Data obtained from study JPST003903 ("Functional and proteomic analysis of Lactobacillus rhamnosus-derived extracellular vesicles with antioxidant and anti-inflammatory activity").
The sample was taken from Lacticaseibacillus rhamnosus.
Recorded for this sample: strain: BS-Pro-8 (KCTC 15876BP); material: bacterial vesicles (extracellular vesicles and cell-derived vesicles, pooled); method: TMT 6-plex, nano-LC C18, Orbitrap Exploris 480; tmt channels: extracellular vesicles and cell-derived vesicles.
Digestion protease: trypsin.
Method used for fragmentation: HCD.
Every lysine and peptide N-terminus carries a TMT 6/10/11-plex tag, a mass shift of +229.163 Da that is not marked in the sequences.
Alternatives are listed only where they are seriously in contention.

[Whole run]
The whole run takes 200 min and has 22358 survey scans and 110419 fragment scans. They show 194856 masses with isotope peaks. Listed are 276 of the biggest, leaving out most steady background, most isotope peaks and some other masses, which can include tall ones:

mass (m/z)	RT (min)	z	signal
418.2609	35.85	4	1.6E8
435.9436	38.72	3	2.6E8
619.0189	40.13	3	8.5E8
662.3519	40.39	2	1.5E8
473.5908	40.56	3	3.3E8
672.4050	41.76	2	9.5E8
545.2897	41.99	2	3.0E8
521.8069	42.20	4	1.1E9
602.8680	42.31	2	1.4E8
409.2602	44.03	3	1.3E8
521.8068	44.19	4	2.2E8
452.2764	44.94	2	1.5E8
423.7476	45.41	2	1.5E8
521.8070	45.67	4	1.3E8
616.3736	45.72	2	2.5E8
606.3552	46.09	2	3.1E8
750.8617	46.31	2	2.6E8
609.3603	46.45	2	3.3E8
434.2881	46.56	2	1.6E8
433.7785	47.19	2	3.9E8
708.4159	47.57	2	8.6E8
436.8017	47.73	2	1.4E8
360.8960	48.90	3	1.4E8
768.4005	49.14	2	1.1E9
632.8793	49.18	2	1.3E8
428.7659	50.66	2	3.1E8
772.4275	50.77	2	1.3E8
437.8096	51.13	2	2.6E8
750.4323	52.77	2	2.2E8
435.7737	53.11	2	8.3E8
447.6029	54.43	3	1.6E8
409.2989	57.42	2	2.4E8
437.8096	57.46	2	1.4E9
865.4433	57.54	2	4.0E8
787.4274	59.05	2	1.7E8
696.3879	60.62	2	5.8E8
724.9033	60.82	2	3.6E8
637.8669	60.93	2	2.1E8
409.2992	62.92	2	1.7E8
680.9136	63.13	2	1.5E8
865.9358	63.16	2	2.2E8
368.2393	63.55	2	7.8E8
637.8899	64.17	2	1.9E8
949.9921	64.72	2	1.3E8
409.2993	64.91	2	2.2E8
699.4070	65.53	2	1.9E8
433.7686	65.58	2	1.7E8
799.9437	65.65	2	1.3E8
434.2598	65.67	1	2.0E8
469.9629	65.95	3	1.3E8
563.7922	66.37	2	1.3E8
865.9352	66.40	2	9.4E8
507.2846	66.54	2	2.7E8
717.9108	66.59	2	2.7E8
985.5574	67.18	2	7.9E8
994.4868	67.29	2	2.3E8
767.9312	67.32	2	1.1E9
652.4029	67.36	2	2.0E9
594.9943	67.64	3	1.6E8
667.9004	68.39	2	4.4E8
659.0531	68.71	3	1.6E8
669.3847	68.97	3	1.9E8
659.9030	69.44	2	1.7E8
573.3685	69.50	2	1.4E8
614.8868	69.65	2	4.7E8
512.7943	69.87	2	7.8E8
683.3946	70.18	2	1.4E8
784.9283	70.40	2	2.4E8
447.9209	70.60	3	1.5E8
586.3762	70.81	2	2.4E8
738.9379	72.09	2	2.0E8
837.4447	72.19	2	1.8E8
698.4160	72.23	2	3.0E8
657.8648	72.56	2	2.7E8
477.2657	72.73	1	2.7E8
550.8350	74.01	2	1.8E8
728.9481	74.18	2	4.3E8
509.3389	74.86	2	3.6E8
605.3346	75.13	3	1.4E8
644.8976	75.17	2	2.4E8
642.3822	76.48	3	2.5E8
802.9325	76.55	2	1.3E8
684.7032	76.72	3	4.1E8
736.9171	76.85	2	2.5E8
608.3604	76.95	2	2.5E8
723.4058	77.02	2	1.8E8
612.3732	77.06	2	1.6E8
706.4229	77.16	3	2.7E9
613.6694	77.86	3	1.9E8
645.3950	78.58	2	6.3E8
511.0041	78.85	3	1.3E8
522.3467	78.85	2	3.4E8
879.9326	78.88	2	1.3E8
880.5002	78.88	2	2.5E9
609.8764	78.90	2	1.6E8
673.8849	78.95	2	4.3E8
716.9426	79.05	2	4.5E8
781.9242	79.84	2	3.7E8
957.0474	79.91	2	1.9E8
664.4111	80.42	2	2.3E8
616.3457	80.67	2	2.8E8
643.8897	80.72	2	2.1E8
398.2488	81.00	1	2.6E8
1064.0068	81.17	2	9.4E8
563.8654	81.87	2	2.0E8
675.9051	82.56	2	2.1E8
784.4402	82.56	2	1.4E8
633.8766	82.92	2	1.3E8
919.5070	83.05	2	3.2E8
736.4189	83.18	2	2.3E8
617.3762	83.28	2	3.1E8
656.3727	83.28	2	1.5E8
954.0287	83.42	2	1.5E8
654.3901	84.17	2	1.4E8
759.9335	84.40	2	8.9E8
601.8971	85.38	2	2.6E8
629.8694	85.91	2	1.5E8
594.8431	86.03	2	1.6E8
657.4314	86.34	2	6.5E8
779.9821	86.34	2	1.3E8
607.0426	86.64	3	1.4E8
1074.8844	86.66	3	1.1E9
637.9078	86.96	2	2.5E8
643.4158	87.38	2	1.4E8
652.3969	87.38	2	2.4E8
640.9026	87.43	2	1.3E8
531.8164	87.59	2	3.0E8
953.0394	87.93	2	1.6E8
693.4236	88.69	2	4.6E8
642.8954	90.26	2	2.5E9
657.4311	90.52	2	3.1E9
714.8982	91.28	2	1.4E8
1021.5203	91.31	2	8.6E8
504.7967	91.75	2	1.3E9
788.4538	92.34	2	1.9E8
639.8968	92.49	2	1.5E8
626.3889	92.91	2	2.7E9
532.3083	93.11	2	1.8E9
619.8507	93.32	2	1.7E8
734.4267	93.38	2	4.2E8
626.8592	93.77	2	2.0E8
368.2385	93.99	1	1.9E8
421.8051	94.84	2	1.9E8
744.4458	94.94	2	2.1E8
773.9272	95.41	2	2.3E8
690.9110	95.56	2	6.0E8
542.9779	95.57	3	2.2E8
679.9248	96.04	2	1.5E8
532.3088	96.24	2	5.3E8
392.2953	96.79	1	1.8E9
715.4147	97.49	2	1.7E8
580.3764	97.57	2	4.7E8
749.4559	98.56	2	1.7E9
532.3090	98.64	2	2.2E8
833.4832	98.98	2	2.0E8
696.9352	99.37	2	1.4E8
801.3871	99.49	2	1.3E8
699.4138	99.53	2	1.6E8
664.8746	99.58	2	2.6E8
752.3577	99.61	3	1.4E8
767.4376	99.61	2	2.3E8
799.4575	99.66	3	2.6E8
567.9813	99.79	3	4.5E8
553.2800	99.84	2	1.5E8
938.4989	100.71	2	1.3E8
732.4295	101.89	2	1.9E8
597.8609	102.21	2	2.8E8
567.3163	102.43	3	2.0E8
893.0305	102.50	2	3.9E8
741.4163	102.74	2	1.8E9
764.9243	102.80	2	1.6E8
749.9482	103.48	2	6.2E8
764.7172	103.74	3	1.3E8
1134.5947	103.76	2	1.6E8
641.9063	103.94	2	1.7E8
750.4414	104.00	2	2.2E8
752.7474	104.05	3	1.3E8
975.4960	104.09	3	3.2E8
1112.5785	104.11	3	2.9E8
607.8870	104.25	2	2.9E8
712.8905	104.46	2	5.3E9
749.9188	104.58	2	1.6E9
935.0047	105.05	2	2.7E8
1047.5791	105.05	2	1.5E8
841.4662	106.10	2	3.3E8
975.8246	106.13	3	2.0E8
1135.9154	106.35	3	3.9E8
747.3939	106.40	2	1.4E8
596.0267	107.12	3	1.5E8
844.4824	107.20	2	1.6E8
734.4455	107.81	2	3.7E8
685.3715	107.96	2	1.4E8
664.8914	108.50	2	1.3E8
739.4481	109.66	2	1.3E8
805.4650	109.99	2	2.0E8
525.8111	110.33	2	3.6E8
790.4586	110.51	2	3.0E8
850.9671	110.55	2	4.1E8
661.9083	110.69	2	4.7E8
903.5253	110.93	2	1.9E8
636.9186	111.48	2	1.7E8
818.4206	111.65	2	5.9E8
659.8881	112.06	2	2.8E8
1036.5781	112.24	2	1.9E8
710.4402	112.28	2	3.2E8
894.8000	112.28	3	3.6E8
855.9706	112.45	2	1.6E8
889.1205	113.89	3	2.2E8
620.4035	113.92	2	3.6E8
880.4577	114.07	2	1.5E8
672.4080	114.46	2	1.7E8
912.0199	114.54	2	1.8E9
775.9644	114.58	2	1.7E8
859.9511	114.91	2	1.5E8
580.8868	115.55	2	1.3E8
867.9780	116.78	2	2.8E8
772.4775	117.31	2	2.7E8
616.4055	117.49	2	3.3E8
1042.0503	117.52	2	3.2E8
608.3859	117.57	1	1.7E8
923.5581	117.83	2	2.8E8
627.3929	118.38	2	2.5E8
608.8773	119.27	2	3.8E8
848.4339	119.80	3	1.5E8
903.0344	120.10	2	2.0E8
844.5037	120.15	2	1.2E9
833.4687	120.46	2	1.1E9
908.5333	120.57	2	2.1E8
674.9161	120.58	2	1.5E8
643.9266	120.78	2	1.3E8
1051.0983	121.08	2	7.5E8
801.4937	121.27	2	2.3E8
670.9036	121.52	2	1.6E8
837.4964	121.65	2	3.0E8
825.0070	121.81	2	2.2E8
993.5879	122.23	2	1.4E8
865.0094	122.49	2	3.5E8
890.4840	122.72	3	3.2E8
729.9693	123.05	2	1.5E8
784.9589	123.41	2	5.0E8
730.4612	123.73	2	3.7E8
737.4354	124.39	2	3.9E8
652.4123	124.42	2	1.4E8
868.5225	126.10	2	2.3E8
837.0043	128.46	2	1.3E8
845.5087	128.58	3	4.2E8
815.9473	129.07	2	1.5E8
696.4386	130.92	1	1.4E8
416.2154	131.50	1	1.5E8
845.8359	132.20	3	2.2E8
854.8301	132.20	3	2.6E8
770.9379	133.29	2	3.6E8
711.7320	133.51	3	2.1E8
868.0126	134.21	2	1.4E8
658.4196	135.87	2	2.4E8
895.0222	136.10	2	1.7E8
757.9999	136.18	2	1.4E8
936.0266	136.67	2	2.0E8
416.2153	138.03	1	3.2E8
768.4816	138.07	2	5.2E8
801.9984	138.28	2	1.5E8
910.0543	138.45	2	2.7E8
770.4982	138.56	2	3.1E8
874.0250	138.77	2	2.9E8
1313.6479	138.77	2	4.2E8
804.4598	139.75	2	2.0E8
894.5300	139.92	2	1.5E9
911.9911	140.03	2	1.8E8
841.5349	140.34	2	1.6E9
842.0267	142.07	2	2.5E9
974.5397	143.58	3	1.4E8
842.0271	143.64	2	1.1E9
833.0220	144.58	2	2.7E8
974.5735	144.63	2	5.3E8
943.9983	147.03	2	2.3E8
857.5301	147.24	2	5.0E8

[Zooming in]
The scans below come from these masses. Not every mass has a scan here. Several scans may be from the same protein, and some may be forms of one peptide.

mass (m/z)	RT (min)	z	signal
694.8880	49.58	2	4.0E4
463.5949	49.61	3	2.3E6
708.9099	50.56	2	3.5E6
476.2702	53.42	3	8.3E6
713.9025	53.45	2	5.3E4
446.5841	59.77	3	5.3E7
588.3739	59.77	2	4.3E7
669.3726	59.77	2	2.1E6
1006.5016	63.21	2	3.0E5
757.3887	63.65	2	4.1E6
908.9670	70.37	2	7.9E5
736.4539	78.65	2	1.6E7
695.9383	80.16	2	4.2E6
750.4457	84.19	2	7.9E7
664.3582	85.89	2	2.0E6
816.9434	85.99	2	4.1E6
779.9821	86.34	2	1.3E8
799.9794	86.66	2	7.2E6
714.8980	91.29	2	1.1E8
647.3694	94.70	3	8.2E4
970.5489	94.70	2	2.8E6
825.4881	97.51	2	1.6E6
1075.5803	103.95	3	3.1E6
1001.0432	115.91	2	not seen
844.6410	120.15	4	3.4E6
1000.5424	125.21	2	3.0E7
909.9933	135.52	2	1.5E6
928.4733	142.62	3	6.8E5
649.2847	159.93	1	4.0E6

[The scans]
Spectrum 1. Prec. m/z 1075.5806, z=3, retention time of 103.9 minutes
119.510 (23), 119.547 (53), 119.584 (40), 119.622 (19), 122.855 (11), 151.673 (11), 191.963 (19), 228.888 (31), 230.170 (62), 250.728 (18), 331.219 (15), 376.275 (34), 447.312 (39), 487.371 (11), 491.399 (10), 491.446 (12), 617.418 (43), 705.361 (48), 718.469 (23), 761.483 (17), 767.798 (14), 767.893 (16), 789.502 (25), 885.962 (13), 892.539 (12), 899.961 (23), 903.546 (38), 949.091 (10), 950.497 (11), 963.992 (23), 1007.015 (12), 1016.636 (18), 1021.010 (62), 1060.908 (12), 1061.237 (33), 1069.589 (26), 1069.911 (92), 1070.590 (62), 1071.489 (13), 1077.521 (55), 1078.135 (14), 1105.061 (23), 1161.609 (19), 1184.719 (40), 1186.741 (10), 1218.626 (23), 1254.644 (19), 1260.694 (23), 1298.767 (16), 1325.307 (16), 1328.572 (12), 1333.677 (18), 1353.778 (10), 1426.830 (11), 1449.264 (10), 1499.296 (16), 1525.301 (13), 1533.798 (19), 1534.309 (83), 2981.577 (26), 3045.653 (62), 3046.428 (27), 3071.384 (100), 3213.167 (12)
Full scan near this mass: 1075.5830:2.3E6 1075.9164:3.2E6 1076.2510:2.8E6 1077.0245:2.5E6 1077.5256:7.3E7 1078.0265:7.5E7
Annotated peaks:
376.275	y1
447.312	y2
617.418	y4
718.469	y5
789.502	y6
903.546	y7
1016.636	y8
1184.719	y10
1298.767	y11
1426.830	y12
892.539	y13(2+)
949.091	y14(2+)
1078.135	y16(2+)
1260.694	y19(2+)
331.219	b1
705.361	b5
1328.572	b10
899.961	b12(2+)
963.992	b13(2+)
1021.010	b14(2+)
1105.061	b16(2+)
1161.609	b17(2+)
1218.626	b18(2+)
1069.589	prec-H2O(3+)
1069.911	prec-NH3(3+)
230.170	tag ion
Leading candidate: TGTTDYSDEELKQNPALNATGIAK (near certain, 99%)
Source protein: Penicillin-binding protein (CYJ91_01840, A0AAP8J3K1)

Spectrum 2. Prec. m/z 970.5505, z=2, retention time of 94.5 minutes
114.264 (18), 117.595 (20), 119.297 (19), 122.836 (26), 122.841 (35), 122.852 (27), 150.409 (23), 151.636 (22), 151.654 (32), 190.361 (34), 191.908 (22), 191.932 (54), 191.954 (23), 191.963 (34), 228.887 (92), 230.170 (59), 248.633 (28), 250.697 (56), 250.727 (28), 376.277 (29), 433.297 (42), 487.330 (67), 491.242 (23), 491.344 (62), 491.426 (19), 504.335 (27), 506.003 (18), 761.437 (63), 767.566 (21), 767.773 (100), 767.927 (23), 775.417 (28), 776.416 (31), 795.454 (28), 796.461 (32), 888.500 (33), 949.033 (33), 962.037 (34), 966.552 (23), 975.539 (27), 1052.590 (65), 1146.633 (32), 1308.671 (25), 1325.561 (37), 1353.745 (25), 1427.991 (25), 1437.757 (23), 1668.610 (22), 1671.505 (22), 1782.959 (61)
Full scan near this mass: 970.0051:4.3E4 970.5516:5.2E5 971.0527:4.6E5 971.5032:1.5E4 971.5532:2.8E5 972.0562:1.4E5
Annotated peaks:
376.277	y1
433.297	y2
504.335	y3
795.454	y5
1052.590	y8
775.417	b7
888.500	b8
975.539	b9
767.927	y14-H2O(2+)
962.037	prec-NH3(2+)
230.170	tag ion
Leading candidate: GTGTSAAISGLYQAGK (very likely, 90%)
Source protein: Penicillin-binding protein (CYJ91_01840, A0AAP8J3K1)

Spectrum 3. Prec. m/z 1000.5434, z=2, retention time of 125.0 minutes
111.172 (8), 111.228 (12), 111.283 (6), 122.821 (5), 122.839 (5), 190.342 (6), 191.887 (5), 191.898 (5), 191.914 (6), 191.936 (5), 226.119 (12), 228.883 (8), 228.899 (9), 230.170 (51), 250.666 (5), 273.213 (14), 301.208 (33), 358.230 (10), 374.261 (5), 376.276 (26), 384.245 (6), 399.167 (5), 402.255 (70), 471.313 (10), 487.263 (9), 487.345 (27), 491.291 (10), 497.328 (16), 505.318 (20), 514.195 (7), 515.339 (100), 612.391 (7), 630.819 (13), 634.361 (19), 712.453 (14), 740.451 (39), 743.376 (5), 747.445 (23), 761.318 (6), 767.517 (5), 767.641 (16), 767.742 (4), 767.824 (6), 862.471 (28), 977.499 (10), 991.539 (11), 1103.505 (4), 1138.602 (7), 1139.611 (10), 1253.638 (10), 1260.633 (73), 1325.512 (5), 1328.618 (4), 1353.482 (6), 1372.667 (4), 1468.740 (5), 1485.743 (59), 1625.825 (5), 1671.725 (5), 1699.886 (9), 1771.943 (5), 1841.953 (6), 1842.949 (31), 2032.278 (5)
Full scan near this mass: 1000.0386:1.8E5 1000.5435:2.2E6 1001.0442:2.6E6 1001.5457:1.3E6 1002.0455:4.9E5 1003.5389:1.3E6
Annotated peaks:
376.276	y1
505.318	y2
634.361	y3
747.445	y4
862.471	y5
977.499	y6
1260.633	y8
630.819	y8(2+)
1485.743	y10
743.376	y10(2+)
1699.886	y12
301.208	b1
402.255	b2
515.339	b3
612.391	b4
740.451	b5
1138.602	b8
1253.638	b9
384.245	b2-H2O
497.328	b3-H2O
273.213	a1
374.261	a2
487.345	a3
712.453	a5
991.539	prec-H2O(2+)
226.119	int(PQ)
399.167	int(PWD)
514.195	int(PWDD)
230.170	tag ion
1139.611	b8 iso1
Leading candidate: ATLPQPWDDIEEK (near certain, 99%)
Source protein: 30S ribosomal protein S1 (rpsA, A0A0E3CNN1)

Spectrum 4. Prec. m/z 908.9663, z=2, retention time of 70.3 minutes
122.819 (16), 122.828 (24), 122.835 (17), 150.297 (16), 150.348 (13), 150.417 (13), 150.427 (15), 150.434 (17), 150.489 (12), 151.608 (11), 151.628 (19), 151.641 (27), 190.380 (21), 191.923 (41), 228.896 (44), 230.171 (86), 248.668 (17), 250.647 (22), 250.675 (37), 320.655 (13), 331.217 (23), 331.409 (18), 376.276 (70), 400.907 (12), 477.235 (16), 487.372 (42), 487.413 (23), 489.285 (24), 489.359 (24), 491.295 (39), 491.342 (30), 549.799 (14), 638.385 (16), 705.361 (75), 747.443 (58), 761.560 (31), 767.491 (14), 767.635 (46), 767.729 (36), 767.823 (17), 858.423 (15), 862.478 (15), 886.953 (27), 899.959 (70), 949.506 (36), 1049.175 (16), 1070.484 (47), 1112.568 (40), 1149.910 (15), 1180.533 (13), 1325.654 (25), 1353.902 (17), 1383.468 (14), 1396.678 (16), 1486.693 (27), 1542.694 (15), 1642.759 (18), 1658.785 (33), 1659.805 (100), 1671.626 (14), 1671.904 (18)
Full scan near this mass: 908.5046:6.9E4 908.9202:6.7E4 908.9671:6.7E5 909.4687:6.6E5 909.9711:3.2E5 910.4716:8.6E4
Against scan 1, the neutral mass is about 1407.80 Da lighter. Recurring here: that scan's b1, b5 and y1.
Annotated peaks:
376.276	y1
489.359	y2
747.443	y4
862.478	y5
949.506	y6
1112.568	y7
331.217	b1
489.285	b3
705.361	b5
1070.484	b8
899.959	prec-H2O(2+)
230.171	tag ion
Leading candidate: TGTTDYSDEELK (near certain, 99%)
Source protein: Penicillin-binding protein (CYJ91_01840, A0AAP8J3K1)

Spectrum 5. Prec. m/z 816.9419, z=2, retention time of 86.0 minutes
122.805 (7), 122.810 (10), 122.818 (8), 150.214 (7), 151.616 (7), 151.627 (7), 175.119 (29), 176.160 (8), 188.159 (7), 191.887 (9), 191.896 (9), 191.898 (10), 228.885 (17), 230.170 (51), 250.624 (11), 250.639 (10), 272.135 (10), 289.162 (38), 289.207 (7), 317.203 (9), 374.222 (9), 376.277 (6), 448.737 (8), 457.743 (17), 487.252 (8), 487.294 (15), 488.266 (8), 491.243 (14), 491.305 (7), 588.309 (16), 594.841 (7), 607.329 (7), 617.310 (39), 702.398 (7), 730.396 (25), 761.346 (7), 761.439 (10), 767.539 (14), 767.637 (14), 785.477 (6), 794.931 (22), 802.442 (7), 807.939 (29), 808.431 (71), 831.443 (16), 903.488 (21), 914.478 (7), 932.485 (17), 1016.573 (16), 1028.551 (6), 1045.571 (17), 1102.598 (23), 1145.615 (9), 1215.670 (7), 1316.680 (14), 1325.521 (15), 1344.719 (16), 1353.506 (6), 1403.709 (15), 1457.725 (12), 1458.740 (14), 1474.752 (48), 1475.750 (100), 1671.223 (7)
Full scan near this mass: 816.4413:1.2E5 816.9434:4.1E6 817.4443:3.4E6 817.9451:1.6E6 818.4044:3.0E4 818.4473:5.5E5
Annotated peaks:
175.119	y1
289.162	y2
588.309	y5
802.442	y7
903.488	y8
1016.573	y9
1145.615	y10
1316.680	y12
317.203	b1
374.222	b2
488.266	b3
617.310	b4
730.396	b5
831.443	b6
932.485	b7
1045.571	b8
1102.598	b9
1215.670	b10
1344.719	b11
272.135	y2-NH3
914.478	b7-H2O
1028.551	b8-NH3
289.207	a1
702.398	a5
807.939	prec-H2O(2+)
808.431	prec-NH3(2+)
230.170	tag ion
Leading candidate: SGNEITTLGLENR (near certain, 99%)
Source protein: Penicillin-binding protein (CYJ91_01840, A0AAP8J3K1)

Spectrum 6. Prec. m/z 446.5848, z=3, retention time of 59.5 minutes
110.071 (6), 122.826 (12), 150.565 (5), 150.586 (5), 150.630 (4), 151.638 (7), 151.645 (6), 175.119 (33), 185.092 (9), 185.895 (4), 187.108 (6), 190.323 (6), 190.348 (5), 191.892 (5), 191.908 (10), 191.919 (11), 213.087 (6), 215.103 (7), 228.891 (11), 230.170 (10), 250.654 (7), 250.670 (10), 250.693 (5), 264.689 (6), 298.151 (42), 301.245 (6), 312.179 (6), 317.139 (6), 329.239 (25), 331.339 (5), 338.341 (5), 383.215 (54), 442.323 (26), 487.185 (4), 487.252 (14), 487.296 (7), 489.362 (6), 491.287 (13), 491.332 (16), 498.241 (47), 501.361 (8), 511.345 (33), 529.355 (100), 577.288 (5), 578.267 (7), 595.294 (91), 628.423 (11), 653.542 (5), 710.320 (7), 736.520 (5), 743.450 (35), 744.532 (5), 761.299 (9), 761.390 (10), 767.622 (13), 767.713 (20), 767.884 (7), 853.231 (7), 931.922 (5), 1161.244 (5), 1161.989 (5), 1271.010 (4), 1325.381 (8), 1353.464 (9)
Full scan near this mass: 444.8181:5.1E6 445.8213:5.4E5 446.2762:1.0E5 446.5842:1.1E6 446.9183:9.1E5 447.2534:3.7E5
Annotated peaks:
175.119	y1
312.179	y2
383.215	y3
498.241	y4
595.294	y5
298.151	y5(2+)
710.320	y6
329.239	b1
442.323	b2
529.355	b3
628.423	b4
743.450	b5
577.288	y5-H2O
578.267	y5-NH3
511.345	b3-H2O
301.245	a1
501.361	a3
185.092	int(DP-CO)
187.108	int(SV)
213.087	int(DP)
215.103	int(VD)
110.071	Imm-H
230.170	tag ion
Leading candidate: VLSVDPDAHR (near certain, 99%)
Source protein: 30S ribosomal protein S1 (rpsA, A0A0E3CNN1)

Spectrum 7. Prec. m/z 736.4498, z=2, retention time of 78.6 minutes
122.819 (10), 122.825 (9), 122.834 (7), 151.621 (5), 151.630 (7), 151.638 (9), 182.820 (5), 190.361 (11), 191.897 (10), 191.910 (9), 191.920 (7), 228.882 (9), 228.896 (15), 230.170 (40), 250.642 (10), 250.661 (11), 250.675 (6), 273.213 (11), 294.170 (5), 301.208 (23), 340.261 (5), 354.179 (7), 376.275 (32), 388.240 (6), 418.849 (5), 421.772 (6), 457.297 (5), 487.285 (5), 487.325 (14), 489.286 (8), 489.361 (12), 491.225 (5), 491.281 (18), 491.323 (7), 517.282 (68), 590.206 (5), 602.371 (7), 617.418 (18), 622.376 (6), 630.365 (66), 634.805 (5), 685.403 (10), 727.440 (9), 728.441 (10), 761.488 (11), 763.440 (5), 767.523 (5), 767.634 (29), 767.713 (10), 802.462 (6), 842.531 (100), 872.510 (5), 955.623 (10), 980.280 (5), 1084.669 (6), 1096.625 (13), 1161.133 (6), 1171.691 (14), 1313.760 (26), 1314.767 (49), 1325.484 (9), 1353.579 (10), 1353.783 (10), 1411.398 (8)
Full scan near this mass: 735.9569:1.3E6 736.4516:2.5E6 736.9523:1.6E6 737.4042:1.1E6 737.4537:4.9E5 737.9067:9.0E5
Annotated peaks:
376.275	y1
489.361	y2
617.418	y3
842.531	y5
421.772	y5(2+)
955.623	y6
1084.669	y7
1171.691	y8
301.208	b1
388.240	b2
517.282	b3
630.365	b4
1096.625	b8
728.441	y4-NH3
273.213	a1
489.286	a3
602.371	a4
727.440	prec-H2O(2+)
354.179	int(PQQ)
230.170	tag ion
Leading candidate: ASEIPQQLK (near certain, 99%)
Source protein: Penicillin-binding protein (CYJ91_01840, A0AAP8J3K1)

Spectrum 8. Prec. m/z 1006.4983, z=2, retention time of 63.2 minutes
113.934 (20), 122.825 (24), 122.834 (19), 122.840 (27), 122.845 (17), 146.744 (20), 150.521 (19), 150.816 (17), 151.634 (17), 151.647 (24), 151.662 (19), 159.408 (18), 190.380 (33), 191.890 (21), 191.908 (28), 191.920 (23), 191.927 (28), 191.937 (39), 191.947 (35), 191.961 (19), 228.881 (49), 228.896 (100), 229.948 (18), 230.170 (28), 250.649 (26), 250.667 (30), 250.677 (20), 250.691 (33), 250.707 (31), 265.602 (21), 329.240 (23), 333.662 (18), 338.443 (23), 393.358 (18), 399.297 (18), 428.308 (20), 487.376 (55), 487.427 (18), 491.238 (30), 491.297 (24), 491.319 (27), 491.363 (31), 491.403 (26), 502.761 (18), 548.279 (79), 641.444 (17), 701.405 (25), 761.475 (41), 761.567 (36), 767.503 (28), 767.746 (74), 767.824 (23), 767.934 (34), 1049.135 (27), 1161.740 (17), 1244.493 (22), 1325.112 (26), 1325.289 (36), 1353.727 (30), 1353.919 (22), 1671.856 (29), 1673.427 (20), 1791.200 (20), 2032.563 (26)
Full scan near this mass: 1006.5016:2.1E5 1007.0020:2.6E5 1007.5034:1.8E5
Annotated peaks:
548.279	y5
329.240	b1
428.308	b2
701.405	b5
230.170	tag ion
Leading candidate: VVSADGNTQTFN[+0.9840]SQGTR (long shot, 30%)
Source protein: Penicillin-binding protein (CYJ91_01840, A0AAP8J3K1), if the peptide is right

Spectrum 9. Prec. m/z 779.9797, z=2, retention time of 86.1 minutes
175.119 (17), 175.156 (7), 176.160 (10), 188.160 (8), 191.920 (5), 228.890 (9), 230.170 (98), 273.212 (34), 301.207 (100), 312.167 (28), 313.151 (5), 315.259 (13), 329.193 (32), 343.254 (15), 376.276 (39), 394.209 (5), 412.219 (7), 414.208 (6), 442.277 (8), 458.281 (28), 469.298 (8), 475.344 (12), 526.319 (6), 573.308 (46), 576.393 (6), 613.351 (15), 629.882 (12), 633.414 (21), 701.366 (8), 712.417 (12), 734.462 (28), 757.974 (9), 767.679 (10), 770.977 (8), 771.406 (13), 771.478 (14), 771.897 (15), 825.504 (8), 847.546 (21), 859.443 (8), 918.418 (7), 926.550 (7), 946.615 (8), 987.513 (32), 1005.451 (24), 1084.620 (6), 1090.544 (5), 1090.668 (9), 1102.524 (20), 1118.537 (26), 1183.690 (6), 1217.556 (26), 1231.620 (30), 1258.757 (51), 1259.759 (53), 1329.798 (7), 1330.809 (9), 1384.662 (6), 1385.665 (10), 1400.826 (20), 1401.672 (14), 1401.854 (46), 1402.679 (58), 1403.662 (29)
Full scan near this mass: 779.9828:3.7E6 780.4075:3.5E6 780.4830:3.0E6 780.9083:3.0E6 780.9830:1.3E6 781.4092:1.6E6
Annotated peaks:
376.276	y1
475.344	y2
576.393	y3
633.414	y4
734.462	y5
847.546	y6
946.615	y7
1090.668	y9
1258.757	y11
629.882	y11(2+)
301.207	b1
469.298	b3
526.319	b4
613.351	b5
712.417	b6
825.504	b7
926.550	b8
1084.620	b10
1183.690	b11
273.212	a1
770.977	prec-H2O(2+)
313.151	int(PAGS)
412.219	int(PAGSV)
230.170	tag ion
771.478	prec-H2O(2+) iso1
1259.759	y11 iso1
Leading candidate: APAGSVLTGTVK (near certain, 99%)
Source protein: 30S ribosomal protein S1 (rpsA, A0A0E3CNN1)

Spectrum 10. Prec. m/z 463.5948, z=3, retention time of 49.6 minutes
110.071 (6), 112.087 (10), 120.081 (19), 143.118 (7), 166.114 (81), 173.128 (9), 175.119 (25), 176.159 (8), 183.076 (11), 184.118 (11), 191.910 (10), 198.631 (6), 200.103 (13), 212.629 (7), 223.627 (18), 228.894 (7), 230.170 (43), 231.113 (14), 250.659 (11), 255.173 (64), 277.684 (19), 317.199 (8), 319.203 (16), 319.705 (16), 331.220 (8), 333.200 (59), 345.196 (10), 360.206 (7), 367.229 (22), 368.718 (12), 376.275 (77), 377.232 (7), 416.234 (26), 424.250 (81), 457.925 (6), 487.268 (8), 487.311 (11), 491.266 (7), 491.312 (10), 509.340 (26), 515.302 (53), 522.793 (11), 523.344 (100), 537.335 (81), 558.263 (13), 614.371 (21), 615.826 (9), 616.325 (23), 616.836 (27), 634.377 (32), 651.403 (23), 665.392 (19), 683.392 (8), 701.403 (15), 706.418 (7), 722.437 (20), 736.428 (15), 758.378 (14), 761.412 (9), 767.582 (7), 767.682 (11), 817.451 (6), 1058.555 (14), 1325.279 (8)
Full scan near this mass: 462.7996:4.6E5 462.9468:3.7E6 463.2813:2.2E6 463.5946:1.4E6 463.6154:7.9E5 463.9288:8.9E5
Annotated peaks:
175.119	y1
331.220	y2
166.114	y2(2+)
223.627	y3(2+)
522.793	y9(2+)
345.196	b1
416.234	b2
515.302	b3
614.371	b4
701.403	b5
1058.555	b8
558.263	y4-NH3
758.378	y6-NH3
683.392	b5-H2O
317.199	a1
487.311	a3
112.087	Imm-R-NH3
230.170	tag ion
Leading candidate: DAVVSIEDRR (near certain, 99%)
Source protein: Penicillin-binding protein (CYJ91_01840, A0AAP8J3K1)
Likely interfering peptide: HGIQAQFK (3+), giving y1 376.275, b2 424.250, y2 523.344, b3 537.335, y3 651.403, b4 665.392, y4 722.437, b5 736.428

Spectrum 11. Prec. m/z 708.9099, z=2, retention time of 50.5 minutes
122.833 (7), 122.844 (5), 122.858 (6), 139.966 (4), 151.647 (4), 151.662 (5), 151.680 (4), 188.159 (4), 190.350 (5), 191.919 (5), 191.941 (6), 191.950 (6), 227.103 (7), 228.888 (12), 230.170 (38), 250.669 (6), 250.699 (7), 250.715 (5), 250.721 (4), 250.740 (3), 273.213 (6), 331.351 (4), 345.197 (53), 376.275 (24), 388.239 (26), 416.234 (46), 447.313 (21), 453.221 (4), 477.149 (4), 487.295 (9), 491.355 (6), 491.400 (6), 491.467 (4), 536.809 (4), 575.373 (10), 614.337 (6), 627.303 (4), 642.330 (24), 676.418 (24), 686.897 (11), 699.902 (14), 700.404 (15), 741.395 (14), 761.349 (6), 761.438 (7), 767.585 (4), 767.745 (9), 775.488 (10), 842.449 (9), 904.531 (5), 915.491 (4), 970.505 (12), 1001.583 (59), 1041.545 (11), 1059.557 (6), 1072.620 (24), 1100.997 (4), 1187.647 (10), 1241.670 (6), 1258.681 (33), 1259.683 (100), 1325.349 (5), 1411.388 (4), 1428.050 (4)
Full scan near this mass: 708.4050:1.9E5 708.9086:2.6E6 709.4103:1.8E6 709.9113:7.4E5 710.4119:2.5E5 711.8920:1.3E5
Annotated peaks:
376.275	y1
447.313	y2
575.373	y3
676.418	y4
775.488	y5
904.531	y6
1001.583	y7
1072.620	y8
536.809	y8(2+)
345.197	b1
416.234	b2
642.330	b4
741.395	b5
842.449	b6
970.505	b7
1041.545	b8
388.239	a2
614.337	a4
699.902	prec-H2O(2+)
227.103	int(PE)
230.170	tag ion
700.404	prec-H2O(2+) iso1
Leading candidate: DAPEVTQAK (near certain, 99%)
Source protein: Penicillin-binding protein (CYJ91_01840, A0AAP8J3K1)

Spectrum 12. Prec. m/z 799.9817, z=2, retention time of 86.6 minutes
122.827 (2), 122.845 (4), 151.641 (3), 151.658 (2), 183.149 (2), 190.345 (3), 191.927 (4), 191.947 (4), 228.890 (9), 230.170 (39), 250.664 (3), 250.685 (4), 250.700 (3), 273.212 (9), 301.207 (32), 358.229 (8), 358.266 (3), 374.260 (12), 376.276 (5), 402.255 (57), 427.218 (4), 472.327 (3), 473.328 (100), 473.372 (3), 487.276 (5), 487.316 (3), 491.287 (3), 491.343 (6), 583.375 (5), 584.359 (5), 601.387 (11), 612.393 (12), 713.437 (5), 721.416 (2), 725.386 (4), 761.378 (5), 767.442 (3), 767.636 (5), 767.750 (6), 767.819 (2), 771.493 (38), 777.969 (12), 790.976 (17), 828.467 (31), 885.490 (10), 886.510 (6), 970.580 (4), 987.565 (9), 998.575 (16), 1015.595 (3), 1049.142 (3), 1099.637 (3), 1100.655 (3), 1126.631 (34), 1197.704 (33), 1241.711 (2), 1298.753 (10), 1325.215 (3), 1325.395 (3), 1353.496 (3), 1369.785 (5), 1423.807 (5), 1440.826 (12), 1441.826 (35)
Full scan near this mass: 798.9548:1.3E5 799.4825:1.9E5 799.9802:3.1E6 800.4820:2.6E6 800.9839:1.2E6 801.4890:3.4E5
Annotated peaks:
376.276	y1
473.328	y2
601.387	y3
771.493	y5
987.565	y7
1100.655	y8
1197.704	y9
1298.753	y10
301.207	b1
402.255	b2
612.393	b4
713.437	b5
828.467	b6
885.490	b7
998.575	b8
1126.631	b9
358.266	y1-H2O
583.375	y3-H2O
584.359	y3-NH3
273.212	a1
374.260	a2
970.580	a8
790.976	prec-H2O(2+)
427.218	int(PITD)
230.170	tag ion
Leading candidate: ATPITDGLQPK (near certain, 99%)
Source protein: Penicillin-binding protein (CYJ91_01840, A0AAP8J3K1)

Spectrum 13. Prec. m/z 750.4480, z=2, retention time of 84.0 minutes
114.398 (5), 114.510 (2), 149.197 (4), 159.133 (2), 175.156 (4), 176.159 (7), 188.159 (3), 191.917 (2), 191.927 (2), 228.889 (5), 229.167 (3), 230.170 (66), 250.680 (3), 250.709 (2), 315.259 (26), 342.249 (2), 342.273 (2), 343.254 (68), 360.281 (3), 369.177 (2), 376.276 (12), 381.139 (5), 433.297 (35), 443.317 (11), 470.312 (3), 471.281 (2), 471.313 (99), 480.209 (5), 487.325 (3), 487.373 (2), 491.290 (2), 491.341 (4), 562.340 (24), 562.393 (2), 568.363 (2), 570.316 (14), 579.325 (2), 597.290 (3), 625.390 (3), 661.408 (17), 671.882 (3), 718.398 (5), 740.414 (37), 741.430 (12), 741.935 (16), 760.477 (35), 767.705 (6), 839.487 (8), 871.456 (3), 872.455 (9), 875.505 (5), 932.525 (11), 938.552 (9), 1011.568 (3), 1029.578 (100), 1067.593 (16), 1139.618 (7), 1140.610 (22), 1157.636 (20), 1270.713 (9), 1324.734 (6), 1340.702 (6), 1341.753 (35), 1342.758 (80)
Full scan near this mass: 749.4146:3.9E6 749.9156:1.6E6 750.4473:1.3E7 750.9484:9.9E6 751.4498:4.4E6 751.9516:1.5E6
Annotated peaks:
376.276	y1
433.297	y2
562.340	y3
661.408	y4
760.477	y5
875.505	y6
932.525	y7
1029.578	y8
1157.636	y9
579.325	y9(2+)
343.254	b1
471.313	b2
568.363	b3
625.390	b4
740.414	b5
839.487	b6
938.552	b7
1067.593	b8
1011.568	y8-H2O
1139.618	y9-H2O
1140.610	y9-NH3
570.316	y9-H2O(2+)
315.259	a1
443.317	a2
741.935	prec-NH3(2+)
369.177	int(PGDV)
597.290	int(PGDVVE)
230.170	tag ion
Leading candidate: IQPGDVVEGK (near certain, 99%)
Source protein: 30S ribosomal protein S1 (rpsA, A0A0E3CNN1)

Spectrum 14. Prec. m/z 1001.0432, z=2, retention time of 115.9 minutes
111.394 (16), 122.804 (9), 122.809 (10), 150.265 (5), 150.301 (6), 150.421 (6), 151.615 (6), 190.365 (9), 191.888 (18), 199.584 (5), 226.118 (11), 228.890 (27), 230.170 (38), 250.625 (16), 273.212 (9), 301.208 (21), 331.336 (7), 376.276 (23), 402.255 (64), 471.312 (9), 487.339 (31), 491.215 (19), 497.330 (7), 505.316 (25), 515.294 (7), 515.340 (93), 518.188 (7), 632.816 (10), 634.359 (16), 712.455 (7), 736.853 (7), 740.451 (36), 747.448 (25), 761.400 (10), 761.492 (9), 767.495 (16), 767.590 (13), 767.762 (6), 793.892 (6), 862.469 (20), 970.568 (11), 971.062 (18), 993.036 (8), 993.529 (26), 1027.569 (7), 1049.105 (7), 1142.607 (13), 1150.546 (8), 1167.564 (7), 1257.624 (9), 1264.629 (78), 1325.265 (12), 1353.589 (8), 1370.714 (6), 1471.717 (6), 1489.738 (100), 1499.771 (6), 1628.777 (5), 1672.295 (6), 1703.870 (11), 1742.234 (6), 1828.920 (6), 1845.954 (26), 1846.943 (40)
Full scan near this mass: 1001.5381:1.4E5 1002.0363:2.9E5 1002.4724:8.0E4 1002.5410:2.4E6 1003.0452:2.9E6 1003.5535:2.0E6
Annotated peaks:
376.276	y1
505.316	y2
634.359	y3
747.448	y4
862.469	y5
301.208	b1
402.255	b2
515.340	b3
740.451	b5
497.330	b3-H2O
273.212	a1
712.455	a5
230.170	tag ion
Leading candidate: ATLPQPWDDIEEK with an M+1 precursor (near certain, 99%)
Source protein: 30S ribosomal protein S1 (rpsA, A0A0E3CNN1)

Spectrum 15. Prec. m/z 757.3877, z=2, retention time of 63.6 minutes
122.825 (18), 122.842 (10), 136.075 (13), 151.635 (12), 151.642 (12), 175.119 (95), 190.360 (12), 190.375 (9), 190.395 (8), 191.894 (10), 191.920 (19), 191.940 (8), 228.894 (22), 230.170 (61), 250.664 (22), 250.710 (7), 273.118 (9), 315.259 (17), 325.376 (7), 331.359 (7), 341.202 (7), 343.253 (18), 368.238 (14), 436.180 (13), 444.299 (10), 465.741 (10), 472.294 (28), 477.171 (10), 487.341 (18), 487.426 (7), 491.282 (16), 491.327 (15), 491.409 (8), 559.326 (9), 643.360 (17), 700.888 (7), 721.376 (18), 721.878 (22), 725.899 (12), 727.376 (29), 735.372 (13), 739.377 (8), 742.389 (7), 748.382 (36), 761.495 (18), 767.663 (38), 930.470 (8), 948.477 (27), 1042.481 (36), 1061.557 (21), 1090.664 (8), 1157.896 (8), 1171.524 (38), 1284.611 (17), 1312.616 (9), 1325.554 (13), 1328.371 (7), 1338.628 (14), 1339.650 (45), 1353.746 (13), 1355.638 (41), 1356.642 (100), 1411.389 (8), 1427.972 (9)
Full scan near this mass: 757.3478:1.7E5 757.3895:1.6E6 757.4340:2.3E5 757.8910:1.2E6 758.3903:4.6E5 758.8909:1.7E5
Annotated peaks:
175.119	y1
1042.481	y10
1171.524	y11
343.253	b1
472.294	b2
559.326	b3
948.477	b8
1061.557	b9
1339.650	b11
273.118	y2-NH3
436.180	y3-NH3
742.389	b6-H2O
930.470	b8-H2O
315.259	a1
444.299	a2
748.382	prec-H2O(2+)
136.075	Imm-Y
230.170	tag ion
Leading candidate: LESGGSSTIYDR (very likely, 85%)
Source protein: Penicillin-binding protein (CYJ91_01840, A0AAP8J3K1)

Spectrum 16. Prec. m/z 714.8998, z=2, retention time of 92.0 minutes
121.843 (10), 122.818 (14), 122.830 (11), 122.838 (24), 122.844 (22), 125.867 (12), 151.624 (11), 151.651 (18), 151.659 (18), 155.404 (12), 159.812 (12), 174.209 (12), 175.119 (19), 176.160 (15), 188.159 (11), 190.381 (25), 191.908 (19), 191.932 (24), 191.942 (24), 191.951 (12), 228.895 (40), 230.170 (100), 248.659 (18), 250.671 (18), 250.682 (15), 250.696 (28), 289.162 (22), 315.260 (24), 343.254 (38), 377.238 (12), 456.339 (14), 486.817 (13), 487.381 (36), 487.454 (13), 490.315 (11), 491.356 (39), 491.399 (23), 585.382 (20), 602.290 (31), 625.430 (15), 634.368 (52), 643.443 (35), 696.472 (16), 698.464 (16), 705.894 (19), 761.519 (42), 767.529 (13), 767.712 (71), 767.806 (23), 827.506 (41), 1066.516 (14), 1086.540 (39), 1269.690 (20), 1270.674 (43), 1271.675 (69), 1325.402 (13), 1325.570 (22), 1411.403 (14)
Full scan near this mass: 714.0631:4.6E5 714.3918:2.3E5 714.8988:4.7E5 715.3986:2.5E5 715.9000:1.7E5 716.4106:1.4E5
Annotated peaks:
175.119	y1
289.162	y2
602.290	y5
1086.540	y9
343.254	b1
456.339	b2
585.382	b3
698.464	b4
827.506	b5
315.260	a1
705.894	prec-H2O(2+)
230.170	tag ion
Leading candidate: IIEIEPSENR (near certain, 99%)
Source protein: 30S ribosomal protein S1 (rpsA, A0A0E3CNN1)

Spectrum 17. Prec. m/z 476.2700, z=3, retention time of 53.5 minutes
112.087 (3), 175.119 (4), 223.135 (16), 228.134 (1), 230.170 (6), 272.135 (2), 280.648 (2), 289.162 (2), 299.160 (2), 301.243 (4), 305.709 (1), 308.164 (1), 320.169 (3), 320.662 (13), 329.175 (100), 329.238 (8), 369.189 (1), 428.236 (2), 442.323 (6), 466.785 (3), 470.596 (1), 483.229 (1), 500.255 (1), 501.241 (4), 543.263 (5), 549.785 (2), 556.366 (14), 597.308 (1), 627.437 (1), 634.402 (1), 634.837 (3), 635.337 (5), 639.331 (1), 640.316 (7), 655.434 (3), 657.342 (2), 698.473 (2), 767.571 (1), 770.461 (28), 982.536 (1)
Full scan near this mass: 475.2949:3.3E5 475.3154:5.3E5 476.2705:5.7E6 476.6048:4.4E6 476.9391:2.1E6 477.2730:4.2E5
Annotated peaks:
175.119	y1
289.162	y2
223.135	y3(2+)
280.648	y4(2+)
657.342	y5
329.175	y5(2+)
549.785	y9(2+)
329.238	b1
442.323	b2
556.366	b3
655.434	b4
770.461	b5
982.536	b7
272.135	y2-NH3
428.236	y3-NH3
543.263	y4-NH3
639.331	y5-H2O
640.316	y5-NH3
320.169	y5-H2O(2+)
320.662	y5-NH3(2+)
301.243	a1
627.437	a4
470.596	prec-NH3(3+)
228.134	int(LN)
369.189	int(PDR)
483.229	int(PDRN)
112.087	Imm-R-NH3
230.170	tag ion
Leading candidate: VLNVDPDRNR (near certain, 99%)
Source protein: 30S ribosomal protein S1 (rpsA, A0A0E3CNN1)

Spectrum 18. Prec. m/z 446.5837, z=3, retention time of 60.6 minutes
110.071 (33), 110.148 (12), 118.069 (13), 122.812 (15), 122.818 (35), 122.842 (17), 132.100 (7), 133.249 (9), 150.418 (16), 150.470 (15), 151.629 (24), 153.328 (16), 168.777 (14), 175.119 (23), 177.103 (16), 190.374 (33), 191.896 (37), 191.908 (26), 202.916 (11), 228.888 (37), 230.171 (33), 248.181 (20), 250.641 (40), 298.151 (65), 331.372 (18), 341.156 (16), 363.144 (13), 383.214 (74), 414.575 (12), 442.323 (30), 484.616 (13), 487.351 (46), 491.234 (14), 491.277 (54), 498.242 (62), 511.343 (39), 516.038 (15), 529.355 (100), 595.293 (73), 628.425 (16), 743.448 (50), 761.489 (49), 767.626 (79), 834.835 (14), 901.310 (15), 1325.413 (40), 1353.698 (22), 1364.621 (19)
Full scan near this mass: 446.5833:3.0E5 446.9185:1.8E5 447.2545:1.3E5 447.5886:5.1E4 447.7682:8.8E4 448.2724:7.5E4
The same precursor as scan 6. Shared peaks include scan 6's b3, b4, b5, y1, y3, y4, y5 and y5(2+).
Annotated peaks:
175.119	y1
383.214	y3
498.242	y4
595.293	y5
298.151	y5(2+)
442.323	b2
529.355	b3
628.425	b4
743.448	b5
511.343	b3-H2O
110.071	Imm-H
230.171	tag ion
Leading candidate: VLSVDPDAHR (near certain, 99%)
Source protein: 30S ribosomal protein S1 (rpsA, A0A0E3CNN1)

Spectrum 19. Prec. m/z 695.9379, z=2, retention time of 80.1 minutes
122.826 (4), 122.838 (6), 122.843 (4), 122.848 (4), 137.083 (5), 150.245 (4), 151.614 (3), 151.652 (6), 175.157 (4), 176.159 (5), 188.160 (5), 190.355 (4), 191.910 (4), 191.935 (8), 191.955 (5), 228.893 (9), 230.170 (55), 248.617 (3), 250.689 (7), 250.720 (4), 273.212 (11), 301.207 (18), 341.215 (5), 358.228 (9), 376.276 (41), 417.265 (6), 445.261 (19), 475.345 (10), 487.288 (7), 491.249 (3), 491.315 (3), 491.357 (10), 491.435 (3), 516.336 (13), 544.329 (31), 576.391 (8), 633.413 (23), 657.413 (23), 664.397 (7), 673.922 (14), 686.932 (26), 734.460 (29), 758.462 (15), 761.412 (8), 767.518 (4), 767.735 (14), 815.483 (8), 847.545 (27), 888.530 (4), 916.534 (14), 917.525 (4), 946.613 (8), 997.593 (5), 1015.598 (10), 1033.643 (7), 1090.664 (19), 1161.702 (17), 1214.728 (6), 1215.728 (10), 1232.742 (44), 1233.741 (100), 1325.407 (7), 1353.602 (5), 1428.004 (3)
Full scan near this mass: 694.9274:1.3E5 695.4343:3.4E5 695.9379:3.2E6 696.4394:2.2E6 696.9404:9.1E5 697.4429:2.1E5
Relative to scan 9, the neutral mass is about 168.08 Da lighter. The peaks in common include that scan's y1, y2, y3, y4, y5, y6, y7 and y9. Shifted by that mass: that scan's b4 to 358.228 (b2 here), b5 to 445.261 (b3 here), b6 to 544.329 (b4 here), b7 to 657.413 (b5 here), b8 to 758.462 (b6 here).
Annotated peaks:
376.276	y1
475.345	y2
576.391	y3
633.413	y4
734.460	y5
847.545	y6
946.613	y7
1033.643	y8
1090.664	y9
301.207	b1
358.228	b2
445.261	b3
544.329	b4
657.413	b5
758.462	b6
815.483	b7
916.534	b8
1015.598	b9
997.593	b9-H2O
273.212	a1
417.265	a3
516.336	a4
888.530	a8
686.932	prec-H2O(2+)
230.170	tag ion
Leading candidate: AGSVLTGTVK (near certain, 99%)
Source protein: 30S ribosomal protein S1 (rpsA, A0A0E3CNN1)

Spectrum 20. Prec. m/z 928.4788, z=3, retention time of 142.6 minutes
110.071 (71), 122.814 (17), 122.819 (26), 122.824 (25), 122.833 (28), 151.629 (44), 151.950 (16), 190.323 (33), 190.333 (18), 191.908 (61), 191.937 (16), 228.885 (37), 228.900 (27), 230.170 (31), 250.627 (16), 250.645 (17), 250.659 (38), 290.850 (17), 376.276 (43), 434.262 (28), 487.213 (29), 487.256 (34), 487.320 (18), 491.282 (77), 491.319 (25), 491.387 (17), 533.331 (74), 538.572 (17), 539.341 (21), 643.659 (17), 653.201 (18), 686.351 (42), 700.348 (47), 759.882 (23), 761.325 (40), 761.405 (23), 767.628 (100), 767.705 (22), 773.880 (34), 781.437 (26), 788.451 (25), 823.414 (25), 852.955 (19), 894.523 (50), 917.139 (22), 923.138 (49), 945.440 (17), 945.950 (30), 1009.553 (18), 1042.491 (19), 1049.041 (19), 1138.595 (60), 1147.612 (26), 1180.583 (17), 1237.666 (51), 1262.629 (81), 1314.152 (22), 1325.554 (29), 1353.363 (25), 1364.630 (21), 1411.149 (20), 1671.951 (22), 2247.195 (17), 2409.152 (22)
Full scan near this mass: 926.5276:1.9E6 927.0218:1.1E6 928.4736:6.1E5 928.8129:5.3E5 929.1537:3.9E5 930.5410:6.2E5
Annotated peaks:
376.276	y1
539.341	y2
781.437	y4
894.523	y5
1009.553	y6
1138.595	y7
1237.666	y8
761.405	y10(2+)
434.262	b2
533.331	b3
788.451	b6
1147.612	b9
1262.629	b10
700.348	b11(2+)
773.880	b12(2+)
823.414	b13(2+)
945.440	b15(2+)
110.071	Imm-H
230.170	tag ion
945.950	b15(2+) iso1
Leading candidate: GFVPASMVEDHFVEDLNQYK (near certain, 99%)
Source protein: 30S ribosomal protein S1 (rpsA, A0A0E3CNN1)

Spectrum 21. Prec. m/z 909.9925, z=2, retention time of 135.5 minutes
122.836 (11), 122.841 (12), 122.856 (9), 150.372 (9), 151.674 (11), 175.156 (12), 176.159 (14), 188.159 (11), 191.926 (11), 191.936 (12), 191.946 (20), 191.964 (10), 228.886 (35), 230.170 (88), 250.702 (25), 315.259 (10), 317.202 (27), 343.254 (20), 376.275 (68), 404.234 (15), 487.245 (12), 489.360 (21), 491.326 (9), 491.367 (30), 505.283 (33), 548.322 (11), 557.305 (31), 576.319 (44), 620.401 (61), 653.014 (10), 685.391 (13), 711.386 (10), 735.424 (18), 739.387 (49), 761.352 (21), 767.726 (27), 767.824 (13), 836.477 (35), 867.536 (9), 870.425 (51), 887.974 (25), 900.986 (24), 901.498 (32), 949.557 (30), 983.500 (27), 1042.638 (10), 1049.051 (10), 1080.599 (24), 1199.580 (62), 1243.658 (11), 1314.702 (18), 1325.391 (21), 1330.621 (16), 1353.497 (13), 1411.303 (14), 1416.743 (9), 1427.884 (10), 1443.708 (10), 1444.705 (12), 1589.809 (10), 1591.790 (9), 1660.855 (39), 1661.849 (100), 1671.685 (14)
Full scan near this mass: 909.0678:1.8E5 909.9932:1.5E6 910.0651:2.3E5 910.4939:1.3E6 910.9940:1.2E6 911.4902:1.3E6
Annotated peaks:
376.275	y1
489.360	y2
620.401	y3
735.424	y4
836.477	y5
949.557	y6
1080.599	y7
1243.658	y8
1314.702	y9
317.202	b1
404.234	b2
505.283	b3
576.319	b4
739.387	b5
870.425	b6
983.500	b7
1199.580	b9
1330.621	b10
1443.708	b11
548.322	a4
711.386	a5
900.986	prec-H2O(2+)
230.170	tag ion
1444.705	b11 iso1
Leading candidate: SSTAYMITDMLK (near certain, 99%)
Source protein: Penicillin-binding protein (CYJ91_01840, A0AAP8J3K1)

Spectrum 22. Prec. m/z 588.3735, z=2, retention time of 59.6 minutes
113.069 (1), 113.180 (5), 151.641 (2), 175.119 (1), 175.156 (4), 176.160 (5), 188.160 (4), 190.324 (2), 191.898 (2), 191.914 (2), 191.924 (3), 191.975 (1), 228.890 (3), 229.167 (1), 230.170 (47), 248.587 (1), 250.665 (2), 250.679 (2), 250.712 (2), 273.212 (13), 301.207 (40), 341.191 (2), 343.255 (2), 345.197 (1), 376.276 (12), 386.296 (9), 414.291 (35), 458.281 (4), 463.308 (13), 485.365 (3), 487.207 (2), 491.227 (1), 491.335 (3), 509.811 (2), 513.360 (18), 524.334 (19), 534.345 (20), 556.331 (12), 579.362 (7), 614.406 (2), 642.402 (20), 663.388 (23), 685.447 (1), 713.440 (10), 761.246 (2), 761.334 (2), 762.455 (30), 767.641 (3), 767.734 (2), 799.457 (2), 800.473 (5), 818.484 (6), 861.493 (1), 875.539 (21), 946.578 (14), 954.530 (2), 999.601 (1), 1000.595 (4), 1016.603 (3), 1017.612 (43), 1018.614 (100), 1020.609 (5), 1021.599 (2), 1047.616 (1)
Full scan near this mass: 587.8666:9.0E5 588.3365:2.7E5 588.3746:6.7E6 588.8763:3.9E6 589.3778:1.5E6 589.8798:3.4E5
Annotated peaks:
376.276	y1
463.308	y2
534.345	y3
663.388	y4
762.455	y5
875.539	y6
301.207	b1
414.291	b2
513.360	b3
642.402	b4
713.440	b5
800.473	b6
273.212	a1
386.296	a2
485.365	a3
614.406	a4
685.447	a5
230.170	tag ion
Leading candidate: AIVEASK (near certain, 99%)
Source protein: 30S ribosomal protein S1 (rpsA, A0A0E3CNN1)

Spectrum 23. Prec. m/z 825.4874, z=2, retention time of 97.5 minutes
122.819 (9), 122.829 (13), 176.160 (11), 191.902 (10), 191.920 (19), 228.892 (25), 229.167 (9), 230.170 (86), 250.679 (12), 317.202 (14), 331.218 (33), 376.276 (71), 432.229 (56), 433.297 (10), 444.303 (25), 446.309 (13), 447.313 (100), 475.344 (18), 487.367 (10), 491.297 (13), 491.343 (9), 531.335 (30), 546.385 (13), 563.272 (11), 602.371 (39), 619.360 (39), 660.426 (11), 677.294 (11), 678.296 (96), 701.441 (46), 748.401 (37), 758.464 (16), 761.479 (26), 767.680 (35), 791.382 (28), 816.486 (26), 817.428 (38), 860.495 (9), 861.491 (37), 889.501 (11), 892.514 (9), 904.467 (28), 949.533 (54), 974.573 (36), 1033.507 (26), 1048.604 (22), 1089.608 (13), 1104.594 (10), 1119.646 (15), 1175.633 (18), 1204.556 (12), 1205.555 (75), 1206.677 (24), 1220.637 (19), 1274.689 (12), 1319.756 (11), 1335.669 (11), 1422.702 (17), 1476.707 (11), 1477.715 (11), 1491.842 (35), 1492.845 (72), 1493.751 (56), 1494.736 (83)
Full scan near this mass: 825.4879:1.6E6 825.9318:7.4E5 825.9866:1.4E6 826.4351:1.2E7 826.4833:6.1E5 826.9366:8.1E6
Annotated peaks:
376.276	y1
475.344	y2
546.385	y3
660.426	y4
761.479	y5
892.514	y6
949.533	y7
1048.604	y8
1119.646	y9
1206.677	y10
1319.756	y11
331.218	b1
444.303	b2
531.335	b3
602.371	b4
701.441	b5
758.464	b6
889.501	b7
1104.594	b9
1175.633	b10
1274.689	b11
816.486	prec-H2O(2+)
230.170	tag ion
Leading candidate: TLSAVGMTNAVK (near certain, 99%)
Source protein: Penicillin-binding protein (CYJ91_01840, A0AAP8J3K1)

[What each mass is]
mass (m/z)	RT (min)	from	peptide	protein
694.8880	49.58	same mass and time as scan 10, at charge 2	DAVVSIEDRR	Penicillin-binding protein (A0AAP8J3K1)
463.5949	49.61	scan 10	DAVVSIEDRR	Penicillin-binding protein (A0AAP8J3K1)
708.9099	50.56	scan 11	DAPEVTQAK	Penicillin-binding protein (A0AAP8J3K1)
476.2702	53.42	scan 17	VLNVDPDRNR	rpsA
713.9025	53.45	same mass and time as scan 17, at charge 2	VLNVDPDRNR	rpsA
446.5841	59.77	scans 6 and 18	VLSVDPDAHR	rpsA
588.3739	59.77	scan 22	AIVEASK	rpsA
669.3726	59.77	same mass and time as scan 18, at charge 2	VLSVDPDAHR	rpsA
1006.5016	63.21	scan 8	VVSADGNTQTFN[+0.9840]SQGTR (only a guess)	Penicillin-binding protein (A0AAP8J3K1), if the peptide is right
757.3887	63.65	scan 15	LESGGSSTIYDR	Penicillin-binding protein (A0AAP8J3K1)
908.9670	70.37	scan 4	TGTTDYSDEELK	Penicillin-binding protein (A0AAP8J3K1)
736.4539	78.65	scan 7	ASEIPQQLK	Penicillin-binding protein (A0AAP8J3K1)
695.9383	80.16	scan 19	AGSVLTGTVK	rpsA
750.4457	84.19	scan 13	IQPGDVVEGK	rpsA
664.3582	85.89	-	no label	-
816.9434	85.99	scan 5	SGNEITTLGLENR	Penicillin-binding protein (A0AAP8J3K1)
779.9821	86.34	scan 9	APAGSVLTGTVK	rpsA
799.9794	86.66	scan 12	ATPITDGLQPK	Penicillin-binding protein (A0AAP8J3K1)
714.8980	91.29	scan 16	IIEIEPSENR	rpsA
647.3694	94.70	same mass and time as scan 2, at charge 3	GTGTSAAISGLYQAGK	Penicillin-binding protein (A0AAP8J3K1)
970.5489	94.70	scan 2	GTGTSAAISGLYQAGK	Penicillin-binding protein (A0AAP8J3K1)
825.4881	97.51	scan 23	TLSAVGMTNAVK	Penicillin-binding protein (A0AAP8J3K1)
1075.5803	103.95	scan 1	TGTTDYSDEELKQNPALNATGIAK	Penicillin-binding protein (A0AAP8J3K1)
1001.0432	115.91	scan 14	ATLPQPWDDIEEK with an M+1 precursor	rpsA
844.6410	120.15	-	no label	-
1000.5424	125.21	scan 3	ATLPQPWDDIEEK	rpsA
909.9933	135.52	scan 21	SSTAYMITDMLK	Penicillin-binding protein (A0AAP8J3K1)
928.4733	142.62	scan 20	GFVPASMVEDHFVEDLNQYK	rpsA
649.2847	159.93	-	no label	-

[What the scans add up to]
- Scans 1, 2, 4, 5, 7, 10, 11, 12, 15, 21 and 23: 11 peptides of Penicillin-binding protein (CYJ91_01840, A0AAP8J3K1). These scans cover residues 57-90, 95-113, 274-284, 459-470, 541-552 and 558-597 of its 769 residues. Scan 8 may belong here too.
- Scans 3, 6, 9, 13, 14, 16, 17, 18, 19, 20 and 22: 9 peptides of 30S ribosomal protein S1 (rpsA, A0A0E3CNN1). These scans cover residues 140-159, 167-176, 183-189, 200-209, 256-265, 272-296 and 342-351 of its 436 residues.